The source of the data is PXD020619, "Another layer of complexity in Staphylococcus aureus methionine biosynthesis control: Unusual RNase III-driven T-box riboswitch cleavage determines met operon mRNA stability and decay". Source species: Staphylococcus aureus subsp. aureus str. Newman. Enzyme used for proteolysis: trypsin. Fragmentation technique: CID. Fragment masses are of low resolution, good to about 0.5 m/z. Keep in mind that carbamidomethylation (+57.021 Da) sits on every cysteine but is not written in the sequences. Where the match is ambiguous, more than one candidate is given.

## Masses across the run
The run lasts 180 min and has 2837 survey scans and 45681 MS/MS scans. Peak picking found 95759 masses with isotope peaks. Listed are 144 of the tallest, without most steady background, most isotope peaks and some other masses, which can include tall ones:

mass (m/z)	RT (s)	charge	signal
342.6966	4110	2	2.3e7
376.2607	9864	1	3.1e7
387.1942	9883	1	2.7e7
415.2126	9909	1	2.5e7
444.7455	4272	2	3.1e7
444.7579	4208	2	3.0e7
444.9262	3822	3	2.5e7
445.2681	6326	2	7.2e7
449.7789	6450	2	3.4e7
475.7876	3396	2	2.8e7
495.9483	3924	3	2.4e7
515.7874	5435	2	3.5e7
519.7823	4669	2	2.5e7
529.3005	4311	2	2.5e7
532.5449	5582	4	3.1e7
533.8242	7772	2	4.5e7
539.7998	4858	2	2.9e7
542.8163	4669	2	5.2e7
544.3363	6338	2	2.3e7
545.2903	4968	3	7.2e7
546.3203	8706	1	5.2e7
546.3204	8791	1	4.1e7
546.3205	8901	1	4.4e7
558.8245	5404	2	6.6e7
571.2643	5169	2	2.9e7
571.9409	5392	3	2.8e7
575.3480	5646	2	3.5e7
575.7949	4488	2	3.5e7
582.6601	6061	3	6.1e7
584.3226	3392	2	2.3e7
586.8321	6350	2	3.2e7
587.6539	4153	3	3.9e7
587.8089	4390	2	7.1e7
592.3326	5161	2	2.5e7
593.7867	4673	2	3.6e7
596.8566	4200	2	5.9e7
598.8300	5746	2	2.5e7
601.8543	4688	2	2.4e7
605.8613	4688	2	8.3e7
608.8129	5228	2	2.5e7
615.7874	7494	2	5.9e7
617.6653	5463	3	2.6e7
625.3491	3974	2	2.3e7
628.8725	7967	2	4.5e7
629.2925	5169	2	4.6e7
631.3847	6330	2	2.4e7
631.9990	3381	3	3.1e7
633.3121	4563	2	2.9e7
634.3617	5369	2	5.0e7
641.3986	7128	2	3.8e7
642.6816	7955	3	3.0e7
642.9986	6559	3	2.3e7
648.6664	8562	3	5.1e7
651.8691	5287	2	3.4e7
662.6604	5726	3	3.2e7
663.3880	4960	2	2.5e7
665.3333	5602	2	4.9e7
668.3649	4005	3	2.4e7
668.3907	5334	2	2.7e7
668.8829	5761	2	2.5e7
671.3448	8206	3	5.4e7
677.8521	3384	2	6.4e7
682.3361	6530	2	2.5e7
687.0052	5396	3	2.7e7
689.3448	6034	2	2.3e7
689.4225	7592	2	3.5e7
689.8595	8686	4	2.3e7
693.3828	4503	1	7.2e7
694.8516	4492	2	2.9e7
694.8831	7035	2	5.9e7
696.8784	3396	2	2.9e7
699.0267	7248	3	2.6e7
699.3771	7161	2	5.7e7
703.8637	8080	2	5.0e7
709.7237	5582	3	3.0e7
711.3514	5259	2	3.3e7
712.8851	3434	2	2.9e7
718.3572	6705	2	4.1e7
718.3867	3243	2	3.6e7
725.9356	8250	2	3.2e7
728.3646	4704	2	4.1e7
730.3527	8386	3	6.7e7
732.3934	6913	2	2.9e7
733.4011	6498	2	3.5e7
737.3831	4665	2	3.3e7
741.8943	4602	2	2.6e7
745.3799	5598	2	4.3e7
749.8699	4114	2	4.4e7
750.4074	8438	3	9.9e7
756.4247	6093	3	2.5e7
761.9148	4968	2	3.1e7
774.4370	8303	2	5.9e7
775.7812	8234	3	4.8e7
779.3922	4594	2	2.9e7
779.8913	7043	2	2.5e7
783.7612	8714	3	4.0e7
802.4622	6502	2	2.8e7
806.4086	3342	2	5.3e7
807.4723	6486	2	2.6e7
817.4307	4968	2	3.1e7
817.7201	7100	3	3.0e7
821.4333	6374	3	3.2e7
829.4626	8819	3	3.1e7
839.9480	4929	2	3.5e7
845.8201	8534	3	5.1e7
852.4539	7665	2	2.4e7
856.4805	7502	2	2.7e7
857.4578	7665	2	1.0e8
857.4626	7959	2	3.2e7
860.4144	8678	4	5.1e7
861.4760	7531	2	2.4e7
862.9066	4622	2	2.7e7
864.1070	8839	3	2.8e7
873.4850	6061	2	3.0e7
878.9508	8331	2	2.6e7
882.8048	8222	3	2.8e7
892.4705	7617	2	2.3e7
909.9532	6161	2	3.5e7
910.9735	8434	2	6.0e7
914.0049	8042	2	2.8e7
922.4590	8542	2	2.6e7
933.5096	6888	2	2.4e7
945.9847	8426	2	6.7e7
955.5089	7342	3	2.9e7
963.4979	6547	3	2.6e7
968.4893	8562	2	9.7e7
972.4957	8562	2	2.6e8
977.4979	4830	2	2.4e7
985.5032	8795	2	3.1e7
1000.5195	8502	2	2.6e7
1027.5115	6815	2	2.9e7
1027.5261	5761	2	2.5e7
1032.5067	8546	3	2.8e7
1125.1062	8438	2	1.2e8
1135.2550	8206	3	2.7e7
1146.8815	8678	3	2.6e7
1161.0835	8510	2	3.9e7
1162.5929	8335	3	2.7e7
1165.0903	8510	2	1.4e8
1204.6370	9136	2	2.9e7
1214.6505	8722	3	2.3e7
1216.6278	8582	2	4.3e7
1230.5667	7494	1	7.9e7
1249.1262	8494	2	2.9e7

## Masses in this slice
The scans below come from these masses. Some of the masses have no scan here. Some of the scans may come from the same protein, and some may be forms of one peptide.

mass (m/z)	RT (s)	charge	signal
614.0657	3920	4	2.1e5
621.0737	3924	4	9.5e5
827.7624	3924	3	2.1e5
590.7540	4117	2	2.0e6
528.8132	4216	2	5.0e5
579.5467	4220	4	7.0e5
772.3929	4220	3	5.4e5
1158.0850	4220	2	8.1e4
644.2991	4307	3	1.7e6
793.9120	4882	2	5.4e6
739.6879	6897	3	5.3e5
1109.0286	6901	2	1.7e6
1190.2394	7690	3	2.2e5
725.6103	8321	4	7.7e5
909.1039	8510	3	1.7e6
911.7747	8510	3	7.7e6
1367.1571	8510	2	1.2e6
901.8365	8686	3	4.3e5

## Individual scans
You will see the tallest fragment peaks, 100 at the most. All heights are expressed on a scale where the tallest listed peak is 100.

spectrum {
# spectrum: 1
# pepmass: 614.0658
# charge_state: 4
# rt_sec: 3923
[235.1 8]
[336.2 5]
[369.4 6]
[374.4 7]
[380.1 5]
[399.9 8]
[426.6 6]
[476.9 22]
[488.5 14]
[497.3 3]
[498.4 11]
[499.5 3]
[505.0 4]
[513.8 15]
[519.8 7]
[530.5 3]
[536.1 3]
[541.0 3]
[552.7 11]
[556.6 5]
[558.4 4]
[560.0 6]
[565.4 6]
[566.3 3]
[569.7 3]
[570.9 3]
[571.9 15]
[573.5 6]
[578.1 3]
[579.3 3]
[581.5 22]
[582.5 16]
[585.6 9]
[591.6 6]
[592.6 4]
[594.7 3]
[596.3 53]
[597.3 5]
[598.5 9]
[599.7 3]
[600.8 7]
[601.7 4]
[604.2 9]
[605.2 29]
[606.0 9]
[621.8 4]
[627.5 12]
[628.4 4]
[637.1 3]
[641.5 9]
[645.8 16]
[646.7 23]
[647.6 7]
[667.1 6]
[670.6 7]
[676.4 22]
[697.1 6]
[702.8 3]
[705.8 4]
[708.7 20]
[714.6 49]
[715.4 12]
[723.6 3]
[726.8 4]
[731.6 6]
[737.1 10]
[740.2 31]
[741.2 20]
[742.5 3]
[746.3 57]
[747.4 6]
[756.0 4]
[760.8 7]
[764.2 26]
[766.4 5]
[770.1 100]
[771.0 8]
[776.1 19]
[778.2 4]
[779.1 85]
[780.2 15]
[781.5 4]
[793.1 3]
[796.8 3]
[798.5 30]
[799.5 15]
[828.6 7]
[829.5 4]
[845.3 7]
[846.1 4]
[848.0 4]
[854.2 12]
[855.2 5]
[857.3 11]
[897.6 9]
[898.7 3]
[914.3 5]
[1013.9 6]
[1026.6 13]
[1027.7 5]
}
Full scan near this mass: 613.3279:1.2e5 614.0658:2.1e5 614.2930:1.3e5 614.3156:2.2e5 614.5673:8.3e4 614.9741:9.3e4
Shortlist:
1. RLVEENGVEHEGELDRYPLAK [0.99]
Protein: DNA-directed RNA polymerase subunit beta (rpoB, A6QEJ4)
Annotated peaks: [(488.5, "y8^2"), (581.5, "y10^2"), (645.8, "y11^2"), (714.6, "y12^2"), (476.9, "y12^3"), (779.1, "y13^2"), (857.3, "y15^2"), (571.9, "y15^3"), (369.4, "b3"), (498.4, "b4"), (627.5, "b5"), (798.5, "b7"), (897.6, "b8"), (1026.6, "b9"), (740.2, "b13^2"), (854.2, "b15^2"), (708.7, "b18^3"), (746.3, "b19^3"), (513.8, "b9^2 or y13-18^3"), (552.7, "y14^3 or y9^2"), (770.1, "b20^3 or y13-18^2"), (499.5, "b4 isotope"), (628.4, "b5 isotope"), (799.5, "b7 isotope"), (898.7, "b8 isotope"), (1027.7, "b9 isotope")]

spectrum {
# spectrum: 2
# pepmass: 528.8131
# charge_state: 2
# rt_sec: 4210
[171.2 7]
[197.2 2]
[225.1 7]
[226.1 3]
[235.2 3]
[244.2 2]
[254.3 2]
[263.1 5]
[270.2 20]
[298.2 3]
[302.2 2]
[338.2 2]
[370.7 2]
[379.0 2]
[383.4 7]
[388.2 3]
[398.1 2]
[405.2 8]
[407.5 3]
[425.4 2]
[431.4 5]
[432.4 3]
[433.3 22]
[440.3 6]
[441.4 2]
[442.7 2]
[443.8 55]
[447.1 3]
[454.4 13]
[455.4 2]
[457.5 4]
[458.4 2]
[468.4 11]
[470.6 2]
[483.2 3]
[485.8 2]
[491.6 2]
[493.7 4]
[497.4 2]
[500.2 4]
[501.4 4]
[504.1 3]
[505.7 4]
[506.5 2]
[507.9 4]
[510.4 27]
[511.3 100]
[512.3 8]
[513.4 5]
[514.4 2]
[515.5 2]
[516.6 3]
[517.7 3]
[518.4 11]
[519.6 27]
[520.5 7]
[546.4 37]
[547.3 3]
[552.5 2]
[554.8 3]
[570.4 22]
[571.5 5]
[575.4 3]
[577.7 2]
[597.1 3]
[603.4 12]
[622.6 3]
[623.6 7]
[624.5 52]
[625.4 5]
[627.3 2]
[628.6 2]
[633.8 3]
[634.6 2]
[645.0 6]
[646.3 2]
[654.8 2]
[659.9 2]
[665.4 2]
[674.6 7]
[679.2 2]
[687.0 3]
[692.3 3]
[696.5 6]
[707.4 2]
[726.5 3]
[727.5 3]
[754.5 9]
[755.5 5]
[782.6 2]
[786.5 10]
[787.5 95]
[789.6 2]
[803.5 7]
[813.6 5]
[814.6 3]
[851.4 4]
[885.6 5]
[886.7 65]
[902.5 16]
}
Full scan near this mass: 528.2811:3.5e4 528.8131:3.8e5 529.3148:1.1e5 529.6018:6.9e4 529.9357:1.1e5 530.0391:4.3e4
Shortlist:
1. GIVYIGAEVK[Label:13C(6)15N(2)] [0.99]
Protein: DNA-directed RNA polymerase subunit beta (rpoB, A6QEJ4)
Annotated peaks: [(254.3, "y2"), (383.4, "y3"), (454.4, "y4"), (511.3, "y5"), (624.5, "y6"), (787.5, "y7"), (886.7, "y8"), (443.8, "y8^2"), (171.2, "b2"), (270.2, "b3"), (433.3, "b4"), (546.4, "b5"), (603.4, "b6"), (803.5, "b8"), (902.5, "b9"), (518.4, "a5"), (455.4, "y4 isotope"), (512.3, "y5 isotope"), (547.3, "b5 isotope"), (625.4, "y6 isotope")]

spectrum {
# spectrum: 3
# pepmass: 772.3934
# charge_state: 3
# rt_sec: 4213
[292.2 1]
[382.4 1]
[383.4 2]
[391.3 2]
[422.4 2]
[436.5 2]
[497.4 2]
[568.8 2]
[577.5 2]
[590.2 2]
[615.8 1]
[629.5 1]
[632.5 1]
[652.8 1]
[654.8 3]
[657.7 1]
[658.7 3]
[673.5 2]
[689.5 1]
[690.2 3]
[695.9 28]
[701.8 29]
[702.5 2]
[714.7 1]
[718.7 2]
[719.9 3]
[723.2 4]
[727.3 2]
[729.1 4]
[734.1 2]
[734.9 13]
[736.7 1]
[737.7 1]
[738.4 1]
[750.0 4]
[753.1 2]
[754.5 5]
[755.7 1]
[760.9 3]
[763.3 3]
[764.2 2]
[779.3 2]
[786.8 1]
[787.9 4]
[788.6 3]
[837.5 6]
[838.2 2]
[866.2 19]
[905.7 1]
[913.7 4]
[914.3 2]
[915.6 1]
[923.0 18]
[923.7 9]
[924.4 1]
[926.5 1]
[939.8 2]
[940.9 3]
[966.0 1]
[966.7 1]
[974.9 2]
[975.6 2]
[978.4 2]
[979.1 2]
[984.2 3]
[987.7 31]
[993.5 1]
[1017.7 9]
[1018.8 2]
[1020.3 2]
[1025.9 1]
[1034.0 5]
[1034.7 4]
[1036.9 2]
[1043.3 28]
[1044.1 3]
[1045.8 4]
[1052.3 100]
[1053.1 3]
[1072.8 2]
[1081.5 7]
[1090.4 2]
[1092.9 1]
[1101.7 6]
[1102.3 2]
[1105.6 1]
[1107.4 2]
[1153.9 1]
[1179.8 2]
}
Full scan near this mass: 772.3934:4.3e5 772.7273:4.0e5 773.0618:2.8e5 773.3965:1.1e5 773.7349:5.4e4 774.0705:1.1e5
Shortlist:
1. LVEENGVEHEGELDR[Label:13C(6)15N(4)]YPLAK[Label:13C(6)15N(2)] [0.99]
Protein: DNA-directed RNA polymerase subunit beta (rpoB, A6QEJ4)
Annotated peaks: [(654.8, "y11^2"), (787.9, "y13^2"), (837.5, "y14^2"), (866.2, "y15^2"), (923.0, "y16^2"), (987.7, "y17^2"), (1052.3, "y18^2"), (701.8, "y18^3"), (1101.7, "y19^2"), (734.9, "y19^3"), (1043.3, "y18-18^2"), (695.9, "y18-18^3")]

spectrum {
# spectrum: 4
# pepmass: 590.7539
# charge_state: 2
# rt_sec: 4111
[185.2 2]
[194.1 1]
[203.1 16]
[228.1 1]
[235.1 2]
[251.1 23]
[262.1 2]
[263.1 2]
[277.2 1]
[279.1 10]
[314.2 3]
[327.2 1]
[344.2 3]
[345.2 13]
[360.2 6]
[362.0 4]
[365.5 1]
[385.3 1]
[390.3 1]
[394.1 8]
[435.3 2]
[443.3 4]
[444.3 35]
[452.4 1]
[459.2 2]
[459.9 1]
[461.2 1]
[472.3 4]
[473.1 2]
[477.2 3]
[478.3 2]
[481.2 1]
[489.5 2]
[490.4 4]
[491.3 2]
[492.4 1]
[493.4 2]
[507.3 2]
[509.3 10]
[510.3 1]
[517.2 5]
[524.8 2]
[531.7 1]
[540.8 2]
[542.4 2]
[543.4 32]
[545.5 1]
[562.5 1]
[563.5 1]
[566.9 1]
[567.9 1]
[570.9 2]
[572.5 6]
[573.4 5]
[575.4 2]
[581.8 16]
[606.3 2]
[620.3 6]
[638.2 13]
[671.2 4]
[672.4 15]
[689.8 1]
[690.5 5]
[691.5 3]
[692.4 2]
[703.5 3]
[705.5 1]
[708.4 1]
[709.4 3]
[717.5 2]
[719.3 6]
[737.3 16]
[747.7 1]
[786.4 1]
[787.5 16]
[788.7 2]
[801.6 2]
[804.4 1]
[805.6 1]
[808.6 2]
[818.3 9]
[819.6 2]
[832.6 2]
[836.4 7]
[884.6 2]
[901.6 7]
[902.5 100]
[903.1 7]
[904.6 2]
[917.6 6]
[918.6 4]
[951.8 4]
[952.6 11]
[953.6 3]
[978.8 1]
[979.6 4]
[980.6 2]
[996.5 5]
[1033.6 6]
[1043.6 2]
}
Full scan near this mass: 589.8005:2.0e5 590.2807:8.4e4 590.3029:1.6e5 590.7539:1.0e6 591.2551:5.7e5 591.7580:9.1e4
Shortlist:
1. FMDDEVVCR[Label:13C(6)15N(4)] [0.99]
Protein: DNA-directed RNA polymerase subunit beta (rpoB, A6QEJ4)
Annotated peaks: [(345.2, "y2"), (444.3, "y3"), (543.4, "y4"), (672.4, "y5"), (787.5, "y6"), (902.5, "y7"), (1033.6, "y8"), (517.2, "y8^2"), (279.1, "b2"), (394.1, "b3"), (509.3, "b4"), (638.2, "b5"), (737.3, "b6"), (836.4, "b7"), (996.5, "b8"), (620.3, "b5-18"), (719.3, "b6-18"), (818.3, "b7-18"), (251.1, "a2"), (709.4, "a6"), (581.8, "prec-18^2"), (510.3, "b4 isotope")]

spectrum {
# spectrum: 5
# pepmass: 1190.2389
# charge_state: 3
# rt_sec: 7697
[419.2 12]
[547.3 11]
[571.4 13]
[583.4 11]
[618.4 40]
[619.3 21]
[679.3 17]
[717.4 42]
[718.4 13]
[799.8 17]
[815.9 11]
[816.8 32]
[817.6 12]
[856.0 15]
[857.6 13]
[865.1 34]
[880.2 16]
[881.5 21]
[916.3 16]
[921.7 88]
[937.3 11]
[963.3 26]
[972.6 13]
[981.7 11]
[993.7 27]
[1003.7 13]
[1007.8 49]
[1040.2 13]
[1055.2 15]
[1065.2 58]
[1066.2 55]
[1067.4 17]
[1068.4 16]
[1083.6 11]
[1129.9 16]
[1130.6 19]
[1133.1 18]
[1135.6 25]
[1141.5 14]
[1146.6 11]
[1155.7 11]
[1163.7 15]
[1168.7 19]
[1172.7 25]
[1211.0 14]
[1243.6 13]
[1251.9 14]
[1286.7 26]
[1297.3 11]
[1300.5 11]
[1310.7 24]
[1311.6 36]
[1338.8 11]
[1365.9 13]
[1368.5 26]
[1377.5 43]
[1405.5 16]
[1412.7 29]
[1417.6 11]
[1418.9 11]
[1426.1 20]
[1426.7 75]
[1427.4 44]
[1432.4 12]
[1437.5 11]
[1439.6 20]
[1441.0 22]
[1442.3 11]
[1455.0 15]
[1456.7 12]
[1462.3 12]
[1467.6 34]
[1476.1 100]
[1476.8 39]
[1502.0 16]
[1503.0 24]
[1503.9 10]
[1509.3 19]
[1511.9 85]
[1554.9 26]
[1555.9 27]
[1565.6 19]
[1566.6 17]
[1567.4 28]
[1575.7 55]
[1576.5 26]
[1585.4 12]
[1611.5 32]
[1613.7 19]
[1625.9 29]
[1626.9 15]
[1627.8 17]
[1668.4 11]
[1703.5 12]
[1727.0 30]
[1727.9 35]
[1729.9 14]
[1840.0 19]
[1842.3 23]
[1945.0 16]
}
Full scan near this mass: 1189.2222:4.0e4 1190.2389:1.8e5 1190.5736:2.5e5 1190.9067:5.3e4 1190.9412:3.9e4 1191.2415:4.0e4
Shortlist:
1. KVDLDTHAITDQ[Deamidated]IDYLTADEEDSYVVAQANSK [0.70]
2. something unlisted [0.30]
Protein: DNA-directed RNA polymerase subunit beta (rpoB, A6QEJ4), if the peptide is right
Annotated peaks: [(419.2, "y4"), (547.3, "y5"), (618.4, "y6"), (717.4, "y7"), (816.8, "y8"), (1310.7, "y12"), (1554.9, "y14"), (1625.9, "y15"), (1727.0, "y16"), (1840.0, "y17"), (571.4, "b5"), (993.7, "b9"), (1338.8, "b12"), (1729.9, "b15"), (972.6, "b17^2"), (1377.5, "b24^2"), (1426.7, "b25^2"), (1476.1, "b26^2"), (1511.9, "b27^2"), (1575.7, "b28^2"), (1611.5, "b29^2"), (1668.4, "b30^2"), (1163.7, "y11-18"), (1368.5, "b24-18^2"), (1467.6, "b26-18^2"), (1503.0, "b27-18^2"), (619.3, "y6 isotope"), (718.4, "y7 isotope"), (817.6, "y8 isotope"), (1555.9, "y14 isotope"), (1626.9, "y15 isotope"), (1727.9, "y16 isotope")]

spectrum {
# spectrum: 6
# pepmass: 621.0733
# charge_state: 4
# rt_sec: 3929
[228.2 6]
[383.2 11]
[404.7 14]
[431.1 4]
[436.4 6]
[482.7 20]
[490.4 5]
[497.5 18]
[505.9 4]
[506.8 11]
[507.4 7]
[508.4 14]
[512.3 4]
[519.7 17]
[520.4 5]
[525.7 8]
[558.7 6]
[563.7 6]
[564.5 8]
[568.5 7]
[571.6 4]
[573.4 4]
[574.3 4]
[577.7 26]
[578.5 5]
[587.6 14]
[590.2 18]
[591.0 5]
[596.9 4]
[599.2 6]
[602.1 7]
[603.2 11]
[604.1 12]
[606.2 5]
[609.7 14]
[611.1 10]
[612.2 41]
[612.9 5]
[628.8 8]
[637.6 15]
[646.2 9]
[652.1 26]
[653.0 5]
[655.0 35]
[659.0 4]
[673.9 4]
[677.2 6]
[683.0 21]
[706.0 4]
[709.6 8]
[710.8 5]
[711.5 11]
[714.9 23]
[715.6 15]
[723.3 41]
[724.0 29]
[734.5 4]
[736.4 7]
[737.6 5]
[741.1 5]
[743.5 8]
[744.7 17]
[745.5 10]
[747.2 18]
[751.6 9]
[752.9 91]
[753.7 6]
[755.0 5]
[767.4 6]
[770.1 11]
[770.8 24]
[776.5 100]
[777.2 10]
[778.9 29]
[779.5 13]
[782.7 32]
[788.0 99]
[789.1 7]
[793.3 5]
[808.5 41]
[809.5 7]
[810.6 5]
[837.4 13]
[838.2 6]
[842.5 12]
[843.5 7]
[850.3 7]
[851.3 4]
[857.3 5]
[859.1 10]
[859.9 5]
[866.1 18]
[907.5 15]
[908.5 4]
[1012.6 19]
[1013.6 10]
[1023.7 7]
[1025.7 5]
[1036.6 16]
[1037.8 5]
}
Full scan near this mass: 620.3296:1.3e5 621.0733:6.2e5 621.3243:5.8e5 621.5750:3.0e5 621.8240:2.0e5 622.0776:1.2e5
Against scan 3, the neutral mass is about 166.11 Da heavier. The peaks in common include that scan's y11^2, y13^2, y14^2 and y15^2.
Shortlist:
1. R[Label:13C(6)15N(4)]LVEENGVEHEGELDR[Label:13C(6)15N(4)]YPLAK[Label:13C(6)15N(2)] [0.99]
Protein: DNA-directed RNA polymerase subunit beta (rpoB, A6QEJ4)
Annotated peaks: [(436.4, "y4"), (599.2, "y5"), (383.2, "y6^2"), (590.2, "y10^2"), (655.0, "y11^2"), (723.3, "y12^2"), (788.0, "y13^2"), (525.7, "y13^3"), (837.4, "y14^2"), (866.1, "y15^2"), (508.4, "b4"), (751.6, "b6"), (808.5, "b7"), (404.7, "b7^2"), (907.5, "b8"), (1036.6, "b9"), (587.6, "b10^2"), (652.1, "b11^2"), (744.7, "b13^2"), (859.1, "b15^2"), (683.0, "b17^3"), (752.9, "b19^3"), (776.5, "b20^3"), (809.5, "b7 isotope"), (908.5, "b8 isotope"), (1037.8, "b9 isotope")]

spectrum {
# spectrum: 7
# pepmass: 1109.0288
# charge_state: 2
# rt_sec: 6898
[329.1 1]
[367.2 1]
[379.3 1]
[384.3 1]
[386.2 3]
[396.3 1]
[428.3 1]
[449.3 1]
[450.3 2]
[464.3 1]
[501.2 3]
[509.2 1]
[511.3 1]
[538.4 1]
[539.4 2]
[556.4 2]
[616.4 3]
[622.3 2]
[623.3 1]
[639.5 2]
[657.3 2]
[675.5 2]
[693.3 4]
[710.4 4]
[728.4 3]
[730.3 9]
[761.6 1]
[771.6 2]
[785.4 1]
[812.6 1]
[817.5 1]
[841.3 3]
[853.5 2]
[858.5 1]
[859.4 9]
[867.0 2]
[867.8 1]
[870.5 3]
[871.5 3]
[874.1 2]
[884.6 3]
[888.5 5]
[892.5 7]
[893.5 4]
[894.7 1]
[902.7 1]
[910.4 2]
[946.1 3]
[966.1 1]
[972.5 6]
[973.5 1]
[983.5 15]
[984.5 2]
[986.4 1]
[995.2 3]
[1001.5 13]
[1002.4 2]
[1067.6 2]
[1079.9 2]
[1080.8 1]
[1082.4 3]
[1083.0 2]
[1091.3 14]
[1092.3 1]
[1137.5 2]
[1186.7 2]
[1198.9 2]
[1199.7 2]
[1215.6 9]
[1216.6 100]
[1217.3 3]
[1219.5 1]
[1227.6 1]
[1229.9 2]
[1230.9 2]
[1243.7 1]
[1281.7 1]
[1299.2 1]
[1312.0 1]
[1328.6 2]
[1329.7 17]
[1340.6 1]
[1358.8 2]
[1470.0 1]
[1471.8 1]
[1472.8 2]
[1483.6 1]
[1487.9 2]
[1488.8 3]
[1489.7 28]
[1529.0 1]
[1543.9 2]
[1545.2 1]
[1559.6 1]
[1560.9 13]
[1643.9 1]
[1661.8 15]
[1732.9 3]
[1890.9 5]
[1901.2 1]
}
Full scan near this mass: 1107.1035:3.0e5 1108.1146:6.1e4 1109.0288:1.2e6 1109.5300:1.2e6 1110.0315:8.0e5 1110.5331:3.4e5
Shortlist:
1. QVVSAATACIPFLENDDSNR[Label:13C(6)15N(4)] [0.99]
Protein: DNA-directed RNA polymerase subunit beta (rpoB, A6QEJ4)
Annotated peaks: [(386.2, "y3"), (501.2, "y4"), (616.4, "y5"), (730.3, "y6"), (859.4, "y7"), (972.5, "y8"), (1216.6, "y10"), (1329.7, "y11"), (1489.7, "y12"), (1560.9, "y13"), (1661.8, "y14"), (1732.9, "y15"), (946.1, "y17^2"), (728.4, "b8"), (888.5, "b9"), (1001.5, "b10"), (841.3, "y7-18"), (539.4, "b6-17"), (710.4, "b8-18"), (870.5, "b9-18"), (871.5, "b9-17"), (983.5, "b10-18"), (973.5, "y8 isotope"), (1002.4, "b10 isotope")]

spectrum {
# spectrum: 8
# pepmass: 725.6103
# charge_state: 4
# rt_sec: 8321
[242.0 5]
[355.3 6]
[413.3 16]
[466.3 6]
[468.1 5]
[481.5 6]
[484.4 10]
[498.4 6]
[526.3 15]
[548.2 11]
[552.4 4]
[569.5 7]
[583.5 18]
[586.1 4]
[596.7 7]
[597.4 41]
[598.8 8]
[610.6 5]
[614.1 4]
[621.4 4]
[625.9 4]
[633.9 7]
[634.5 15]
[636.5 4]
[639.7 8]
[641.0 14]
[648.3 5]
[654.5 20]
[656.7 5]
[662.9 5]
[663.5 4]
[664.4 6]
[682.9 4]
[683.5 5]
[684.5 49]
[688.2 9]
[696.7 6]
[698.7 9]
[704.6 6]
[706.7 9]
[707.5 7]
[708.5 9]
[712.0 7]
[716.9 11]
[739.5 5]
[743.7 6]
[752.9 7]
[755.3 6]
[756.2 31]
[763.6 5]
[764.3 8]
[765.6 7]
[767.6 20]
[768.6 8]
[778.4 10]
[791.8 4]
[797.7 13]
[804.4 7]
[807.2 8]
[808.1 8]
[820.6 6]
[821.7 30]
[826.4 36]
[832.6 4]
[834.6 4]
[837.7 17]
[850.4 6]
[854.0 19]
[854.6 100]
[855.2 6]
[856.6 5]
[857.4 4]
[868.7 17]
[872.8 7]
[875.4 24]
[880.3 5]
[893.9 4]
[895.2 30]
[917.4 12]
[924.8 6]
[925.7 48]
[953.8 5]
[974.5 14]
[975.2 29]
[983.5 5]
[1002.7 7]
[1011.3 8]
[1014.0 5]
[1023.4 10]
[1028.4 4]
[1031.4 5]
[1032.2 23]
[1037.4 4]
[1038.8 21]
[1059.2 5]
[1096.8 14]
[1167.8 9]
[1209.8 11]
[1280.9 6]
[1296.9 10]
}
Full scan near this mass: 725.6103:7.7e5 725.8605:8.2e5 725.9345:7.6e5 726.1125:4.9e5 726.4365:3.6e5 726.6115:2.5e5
Shortlist:
1. EFFGSSQLSQFMDQANPLAELTHK[Label:13C(6)15N(2)]R[Label:13C(6)15N(4)] [0.99]
Protein: DNA-directed RNA polymerase subunit beta (rpoB, A6QEJ4)
Annotated peaks: [(598.8, "y10^2"), (634.5, "y11^2"), (698.7, "y12^2"), (756.2, "y13^2"), (821.7, "y14^2"), (548.2, "y14^3"), (895.2, "y15^2"), (597.4, "y15^3"), (1002.7, "y17^2"), (1059.2, "y18^2"), (706.7, "y18^3"), (778.4, "y20^3"), (807.2, "y21^3"), (826.4, "y22^3"), (875.4, "y23^3"), (983.5, "b9"), (654.5, "y5-18")]

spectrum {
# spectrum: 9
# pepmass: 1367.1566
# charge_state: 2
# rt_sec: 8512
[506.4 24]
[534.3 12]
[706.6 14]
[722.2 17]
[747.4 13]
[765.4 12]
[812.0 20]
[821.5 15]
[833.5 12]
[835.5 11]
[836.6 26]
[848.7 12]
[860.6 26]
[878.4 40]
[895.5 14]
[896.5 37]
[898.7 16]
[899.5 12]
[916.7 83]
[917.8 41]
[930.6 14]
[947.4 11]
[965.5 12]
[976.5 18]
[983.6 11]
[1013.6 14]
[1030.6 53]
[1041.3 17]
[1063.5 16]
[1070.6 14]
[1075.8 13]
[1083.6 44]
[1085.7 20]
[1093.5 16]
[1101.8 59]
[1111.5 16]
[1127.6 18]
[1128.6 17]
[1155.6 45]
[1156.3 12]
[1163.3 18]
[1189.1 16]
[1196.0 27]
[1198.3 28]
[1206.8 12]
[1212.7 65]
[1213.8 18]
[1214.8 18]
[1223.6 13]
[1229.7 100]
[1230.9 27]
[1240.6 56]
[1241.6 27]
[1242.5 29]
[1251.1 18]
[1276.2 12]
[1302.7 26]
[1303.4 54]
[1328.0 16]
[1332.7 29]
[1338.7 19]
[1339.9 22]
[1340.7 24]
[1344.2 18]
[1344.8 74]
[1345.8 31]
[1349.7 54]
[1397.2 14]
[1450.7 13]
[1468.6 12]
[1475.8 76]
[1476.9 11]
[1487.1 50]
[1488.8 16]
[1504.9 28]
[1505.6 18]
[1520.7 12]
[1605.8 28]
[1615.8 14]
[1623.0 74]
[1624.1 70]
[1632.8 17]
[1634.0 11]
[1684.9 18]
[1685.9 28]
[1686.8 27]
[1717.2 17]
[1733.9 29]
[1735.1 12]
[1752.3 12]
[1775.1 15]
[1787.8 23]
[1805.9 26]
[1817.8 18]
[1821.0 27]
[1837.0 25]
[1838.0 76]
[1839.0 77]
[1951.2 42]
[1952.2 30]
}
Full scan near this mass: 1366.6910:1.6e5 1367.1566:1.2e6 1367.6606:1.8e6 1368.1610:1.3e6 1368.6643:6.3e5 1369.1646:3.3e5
Shortlist:
1. EFFGSSQLSQFMDQANPLAELTHK[Label:13C(6)15N(2)] [0.99]
Protein: DNA-directed RNA polymerase subunit beta (rpoB, A6QEJ4)
Annotated peaks: [(506.4, "y4"), (706.6, "y6"), (916.7, "y8"), (1030.6, "y9"), (1101.8, "y10"), (1344.8, "y12"), (1475.8, "y13"), (1623.0, "y14"), (812.0, "y14^2"), (1838.0, "y16"), (1951.2, "y17"), (1155.6, "y21^2"), (1302.7, "y23^2"), (896.5, "b8"), (983.6, "b9"), (1111.5, "b10"), (1632.8, "b14"), (1817.8, "b16"), (1212.7, "y11-17"), (1733.9, "y15-17"), (1821.0, "y16-17"), (765.4, "b7-18"), (965.5, "b9-18"), (1240.6, "b11-18"), (1615.8, "b14-17"), (1685.9, "b15-18"), (1083.6, "y19^2 or a10"), (917.8, "y8 isotope"), (1213.8, "y11-17 isotope"), (1345.8, "y12 isotope"), (1476.9, "y13 isotope"), (1624.1, "y14 isotope"), (1634.0, "b14 isotope"), (1735.1, "y15-17 isotope"), (1839.0, "y16 isotope"), (1952.2, "y17 isotope")]

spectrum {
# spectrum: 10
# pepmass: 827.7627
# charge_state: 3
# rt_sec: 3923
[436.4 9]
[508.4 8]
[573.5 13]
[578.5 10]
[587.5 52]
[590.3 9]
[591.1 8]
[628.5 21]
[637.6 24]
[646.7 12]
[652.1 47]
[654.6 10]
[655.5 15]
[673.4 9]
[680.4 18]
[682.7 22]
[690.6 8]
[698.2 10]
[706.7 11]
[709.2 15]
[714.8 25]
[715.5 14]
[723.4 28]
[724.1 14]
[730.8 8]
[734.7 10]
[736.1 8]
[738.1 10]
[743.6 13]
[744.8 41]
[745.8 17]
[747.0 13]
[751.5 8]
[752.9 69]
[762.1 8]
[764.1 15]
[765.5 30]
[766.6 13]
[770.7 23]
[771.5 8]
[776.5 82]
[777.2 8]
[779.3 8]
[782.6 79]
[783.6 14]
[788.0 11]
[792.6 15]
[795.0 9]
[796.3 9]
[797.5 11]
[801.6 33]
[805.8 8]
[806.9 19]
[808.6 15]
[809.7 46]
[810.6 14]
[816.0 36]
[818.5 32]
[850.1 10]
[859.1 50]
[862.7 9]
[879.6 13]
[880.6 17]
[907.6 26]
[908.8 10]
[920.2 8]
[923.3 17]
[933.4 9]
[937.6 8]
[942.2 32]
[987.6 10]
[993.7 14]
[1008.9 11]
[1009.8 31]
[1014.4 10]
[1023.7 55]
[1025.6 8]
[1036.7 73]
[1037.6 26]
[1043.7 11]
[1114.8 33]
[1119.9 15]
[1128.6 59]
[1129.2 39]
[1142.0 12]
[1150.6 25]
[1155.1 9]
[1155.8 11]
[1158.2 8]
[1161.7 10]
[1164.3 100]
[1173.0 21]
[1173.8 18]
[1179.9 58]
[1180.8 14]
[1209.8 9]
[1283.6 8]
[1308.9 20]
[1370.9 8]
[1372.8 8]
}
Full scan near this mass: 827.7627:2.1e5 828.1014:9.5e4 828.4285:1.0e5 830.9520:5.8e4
Same neutral mass as scan 6, in a different charge state and at about the same time. Recurring here: that scan's b9, b10^2, b11^2, b13^2, b15^2, b19^3, y4 and y13^2.
Shortlist:
1. R[Label:13C(6)15N(4)]LVEENGVEHEGELDR[Label:13C(6)15N(4)]YPLAK[Label:13C(6)15N(2)] [0.99]
Protein: DNA-directed RNA polymerase subunit beta (rpoB, A6QEJ4)
Annotated peaks: [(436.4, "y4"), (765.5, "y6"), (880.6, "y7"), (993.7, "y8"), (1179.9, "y10"), (1308.9, "y11"), (788.0, "y13^2"), (923.3, "y16^2"), (987.6, "y17^2"), (1158.2, "y20^2"), (508.4, "b4"), (751.5, "b6"), (808.6, "b7"), (907.6, "b8"), (1036.7, "b9"), (587.5, "b10^2"), (652.1, "b11^2"), (680.4, "b12^2"), (744.8, "b13^2"), (801.6, "b14^2"), (859.1, "b15^2"), (942.2, "b16^2"), (1023.7, "b17^2"), (1128.6, "b19^2"), (752.9, "b19^3"), (1164.3, "b20^2"), (736.1, "b13-18^2"), (766.6, "y6 isotope"), (908.8, "b8 isotope"), (1037.6, "b9 isotope"), (1180.8, "y10 isotope")]

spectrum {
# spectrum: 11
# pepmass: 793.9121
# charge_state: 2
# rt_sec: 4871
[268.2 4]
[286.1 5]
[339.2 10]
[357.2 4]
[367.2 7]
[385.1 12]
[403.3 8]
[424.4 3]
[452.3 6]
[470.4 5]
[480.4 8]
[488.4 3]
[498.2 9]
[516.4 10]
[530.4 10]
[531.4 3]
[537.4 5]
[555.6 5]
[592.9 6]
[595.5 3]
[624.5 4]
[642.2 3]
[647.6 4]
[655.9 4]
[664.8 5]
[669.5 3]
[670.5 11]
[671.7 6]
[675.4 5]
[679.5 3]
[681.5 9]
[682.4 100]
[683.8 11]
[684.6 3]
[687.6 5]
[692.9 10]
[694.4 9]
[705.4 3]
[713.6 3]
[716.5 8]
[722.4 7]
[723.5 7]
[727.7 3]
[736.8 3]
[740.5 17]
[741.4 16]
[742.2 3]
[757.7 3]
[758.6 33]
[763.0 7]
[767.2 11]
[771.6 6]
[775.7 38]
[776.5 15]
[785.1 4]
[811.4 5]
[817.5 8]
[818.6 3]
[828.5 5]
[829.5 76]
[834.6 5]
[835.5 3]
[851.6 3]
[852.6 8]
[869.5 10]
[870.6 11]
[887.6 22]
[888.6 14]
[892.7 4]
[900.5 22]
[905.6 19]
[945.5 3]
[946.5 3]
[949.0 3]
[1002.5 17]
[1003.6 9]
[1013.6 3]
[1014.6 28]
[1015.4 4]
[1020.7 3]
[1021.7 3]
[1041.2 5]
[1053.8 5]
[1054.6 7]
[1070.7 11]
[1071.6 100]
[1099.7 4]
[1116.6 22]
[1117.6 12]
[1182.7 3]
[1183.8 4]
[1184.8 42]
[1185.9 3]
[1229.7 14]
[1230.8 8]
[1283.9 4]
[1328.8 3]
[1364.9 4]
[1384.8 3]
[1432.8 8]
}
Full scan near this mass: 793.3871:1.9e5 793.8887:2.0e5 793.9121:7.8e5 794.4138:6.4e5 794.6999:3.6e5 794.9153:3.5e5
Shortlist:
1. TTTVIGNAFPDSEVK[Label:13C(6)15N(2)] [0.99]
Protein: DNA-directed RNA polymerase subunit beta (rpoB, A6QEJ4)
Annotated peaks: [(470.4, "y4"), (682.4, "y6"), (829.5, "y7"), (900.5, "y8"), (1014.6, "y9"), (1071.6, "y10"), (1184.8, "y11"), (592.9, "y11^2"), (1283.9, "y12"), (1384.8, "y13"), (692.9, "y13^2"), (403.3, "b4"), (516.4, "b5"), (758.6, "b8"), (905.6, "b9"), (1002.5, "b10"), (1432.8, "b14"), (452.3, "y4-18"), (1054.6, "y10-17"), (286.1, "b3-18"), (385.1, "b4-18"), (498.2, "b5-18"), (669.5, "b7-18"), (670.5, "b7-17"), (740.5, "b8-18"), (887.6, "b9-18"), (1099.7, "b11-18"), (488.4, "a5"), (888.6, "b9-18 isotope"), (1003.6, "b10 isotope"), (1015.4, "y9 isotope"), (1185.9, "y11 isotope")]

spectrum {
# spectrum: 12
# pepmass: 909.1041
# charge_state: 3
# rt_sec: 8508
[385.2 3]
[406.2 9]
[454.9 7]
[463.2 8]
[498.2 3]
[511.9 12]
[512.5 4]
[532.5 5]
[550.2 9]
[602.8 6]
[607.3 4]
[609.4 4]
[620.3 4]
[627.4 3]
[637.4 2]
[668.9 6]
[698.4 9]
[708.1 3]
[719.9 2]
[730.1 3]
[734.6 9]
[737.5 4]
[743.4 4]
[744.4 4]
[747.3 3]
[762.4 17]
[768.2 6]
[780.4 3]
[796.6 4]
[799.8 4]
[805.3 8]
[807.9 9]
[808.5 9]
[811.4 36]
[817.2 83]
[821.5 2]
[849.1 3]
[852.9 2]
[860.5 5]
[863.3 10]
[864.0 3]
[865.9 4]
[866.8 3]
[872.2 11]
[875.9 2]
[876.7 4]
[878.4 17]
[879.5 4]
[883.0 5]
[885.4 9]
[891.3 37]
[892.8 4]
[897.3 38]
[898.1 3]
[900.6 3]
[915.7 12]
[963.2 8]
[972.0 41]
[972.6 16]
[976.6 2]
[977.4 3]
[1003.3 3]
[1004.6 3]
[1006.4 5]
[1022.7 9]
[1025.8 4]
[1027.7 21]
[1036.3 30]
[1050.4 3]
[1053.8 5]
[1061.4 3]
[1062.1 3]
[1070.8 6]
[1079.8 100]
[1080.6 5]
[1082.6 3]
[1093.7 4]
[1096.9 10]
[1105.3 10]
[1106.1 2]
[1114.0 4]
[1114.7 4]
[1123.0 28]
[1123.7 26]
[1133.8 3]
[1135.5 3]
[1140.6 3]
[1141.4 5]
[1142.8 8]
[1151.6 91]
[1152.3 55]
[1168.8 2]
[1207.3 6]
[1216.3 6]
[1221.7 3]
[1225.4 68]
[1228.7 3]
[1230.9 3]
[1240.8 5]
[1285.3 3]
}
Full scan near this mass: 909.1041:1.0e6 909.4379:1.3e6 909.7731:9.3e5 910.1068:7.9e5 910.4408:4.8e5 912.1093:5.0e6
Against scan 9, this peptide measures about 8.01 Da lighter. Shifted by that mass, divided by the ion's charge: scan 9's y4 to 498.2, y6 to 698.4, y9 to 1022.7, y10 to 1093.7, y21^2 to 1151.6.
Shortlist:
1. EFFGSSQLSQFMDQANPLAELTHK [0.99]
Protein: DNA-directed RNA polymerase subunit beta (rpoB, A6QEJ4)
Annotated peaks: [(385.2, "y3"), (498.2, "y4"), (627.4, "y5"), (698.4, "y6"), (811.4, "y7"), (1022.7, "y9"), (511.9, "y9^2"), (1093.7, "y10"), (734.6, "y13^2"), (872.2, "y15^2"), (915.7, "y16^2"), (972.0, "y17^2"), (1036.3, "y18^2"), (1079.8, "y19^2"), (1123.0, "y20^2"), (1151.6, "y21^2"), (1225.4, "y22^2"), (963.2, "y17-18^2"), (463.2, "b4-18"), (550.2, "b5-18"), (878.4, "b8-18"), (406.2, "b3-18 or y7^2"), (807.9, "y14^2 or b14-18^2"), (817.2, "b14^2 or y22^3")]

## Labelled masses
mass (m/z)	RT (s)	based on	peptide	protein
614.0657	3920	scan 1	RLVEENGVEHEGELDRYPLAK	rpoB
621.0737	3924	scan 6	R[Label:13C(6)15N(4)]LVEENGVEHEGELDR[Label:13C(6)15N(4)]YPLAK[Label:13C(6)15N(2)]	rpoB
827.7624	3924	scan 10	R[Label:13C(6)15N(4)]LVEENGVEHEGELDR[Label:13C(6)15N(4)]YPLAK[Label:13C(6)15N(2)]	rpoB
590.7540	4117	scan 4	FMDDEVVCR[Label:13C(6)15N(4)]	rpoB
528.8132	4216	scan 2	GIVYIGAEVK[Label:13C(6)15N(2)]	rpoB
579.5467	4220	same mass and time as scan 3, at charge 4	LVEENGVEHEGELDR[Label:13C(6)15N(4)]YPLAK[Label:13C(6)15N(2)]	rpoB
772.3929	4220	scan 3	LVEENGVEHEGELDR[Label:13C(6)15N(4)]YPLAK[Label:13C(6)15N(2)]	rpoB
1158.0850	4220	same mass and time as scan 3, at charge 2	LVEENGVEHEGELDR[Label:13C(6)15N(4)]YPLAK[Label:13C(6)15N(2)]	rpoB
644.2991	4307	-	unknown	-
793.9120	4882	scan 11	TTTVIGNAFPDSEVK[Label:13C(6)15N(2)]	rpoB
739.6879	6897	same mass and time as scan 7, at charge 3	QVVSAATACIPFLENDDSNR[Label:13C(6)15N(4)]	rpoB
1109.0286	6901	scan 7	QVVSAATACIPFLENDDSNR[Label:13C(6)15N(4)]	rpoB
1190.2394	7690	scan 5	KVDLDTHAITDQ[Deamidated]IDYLTADEEDSYVVAQANSK (uncertain)	rpoB, if the peptide is right
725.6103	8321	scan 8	EFFGSSQLSQFMDQANPLAELTHK[Label:13C(6)15N(2)]R[Label:13C(6)15N(4)]	rpoB
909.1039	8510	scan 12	EFFGSSQLSQFMDQANPLAELTHK	rpoB
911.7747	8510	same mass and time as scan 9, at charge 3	EFFGSSQLSQFMDQANPLAELTHK[Label:13C(6)15N(2)]	rpoB
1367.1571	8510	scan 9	EFFGSSQLSQFMDQANPLAELTHK[Label:13C(6)15N(2)]	rpoB
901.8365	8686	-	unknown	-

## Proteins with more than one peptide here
- Scans 1, 2, 3, 4, 6, 7, 8, 9, 10, 11 and 12: 8 peptides of DNA-directed RNA polymerase subunit beta (rpoB, A6QEJ4). These scans cover residues 359-373, 459-483, 586-594, 616-635, 693-713 and 827-836 of its 1183 residues. Scan 5 may belong here too.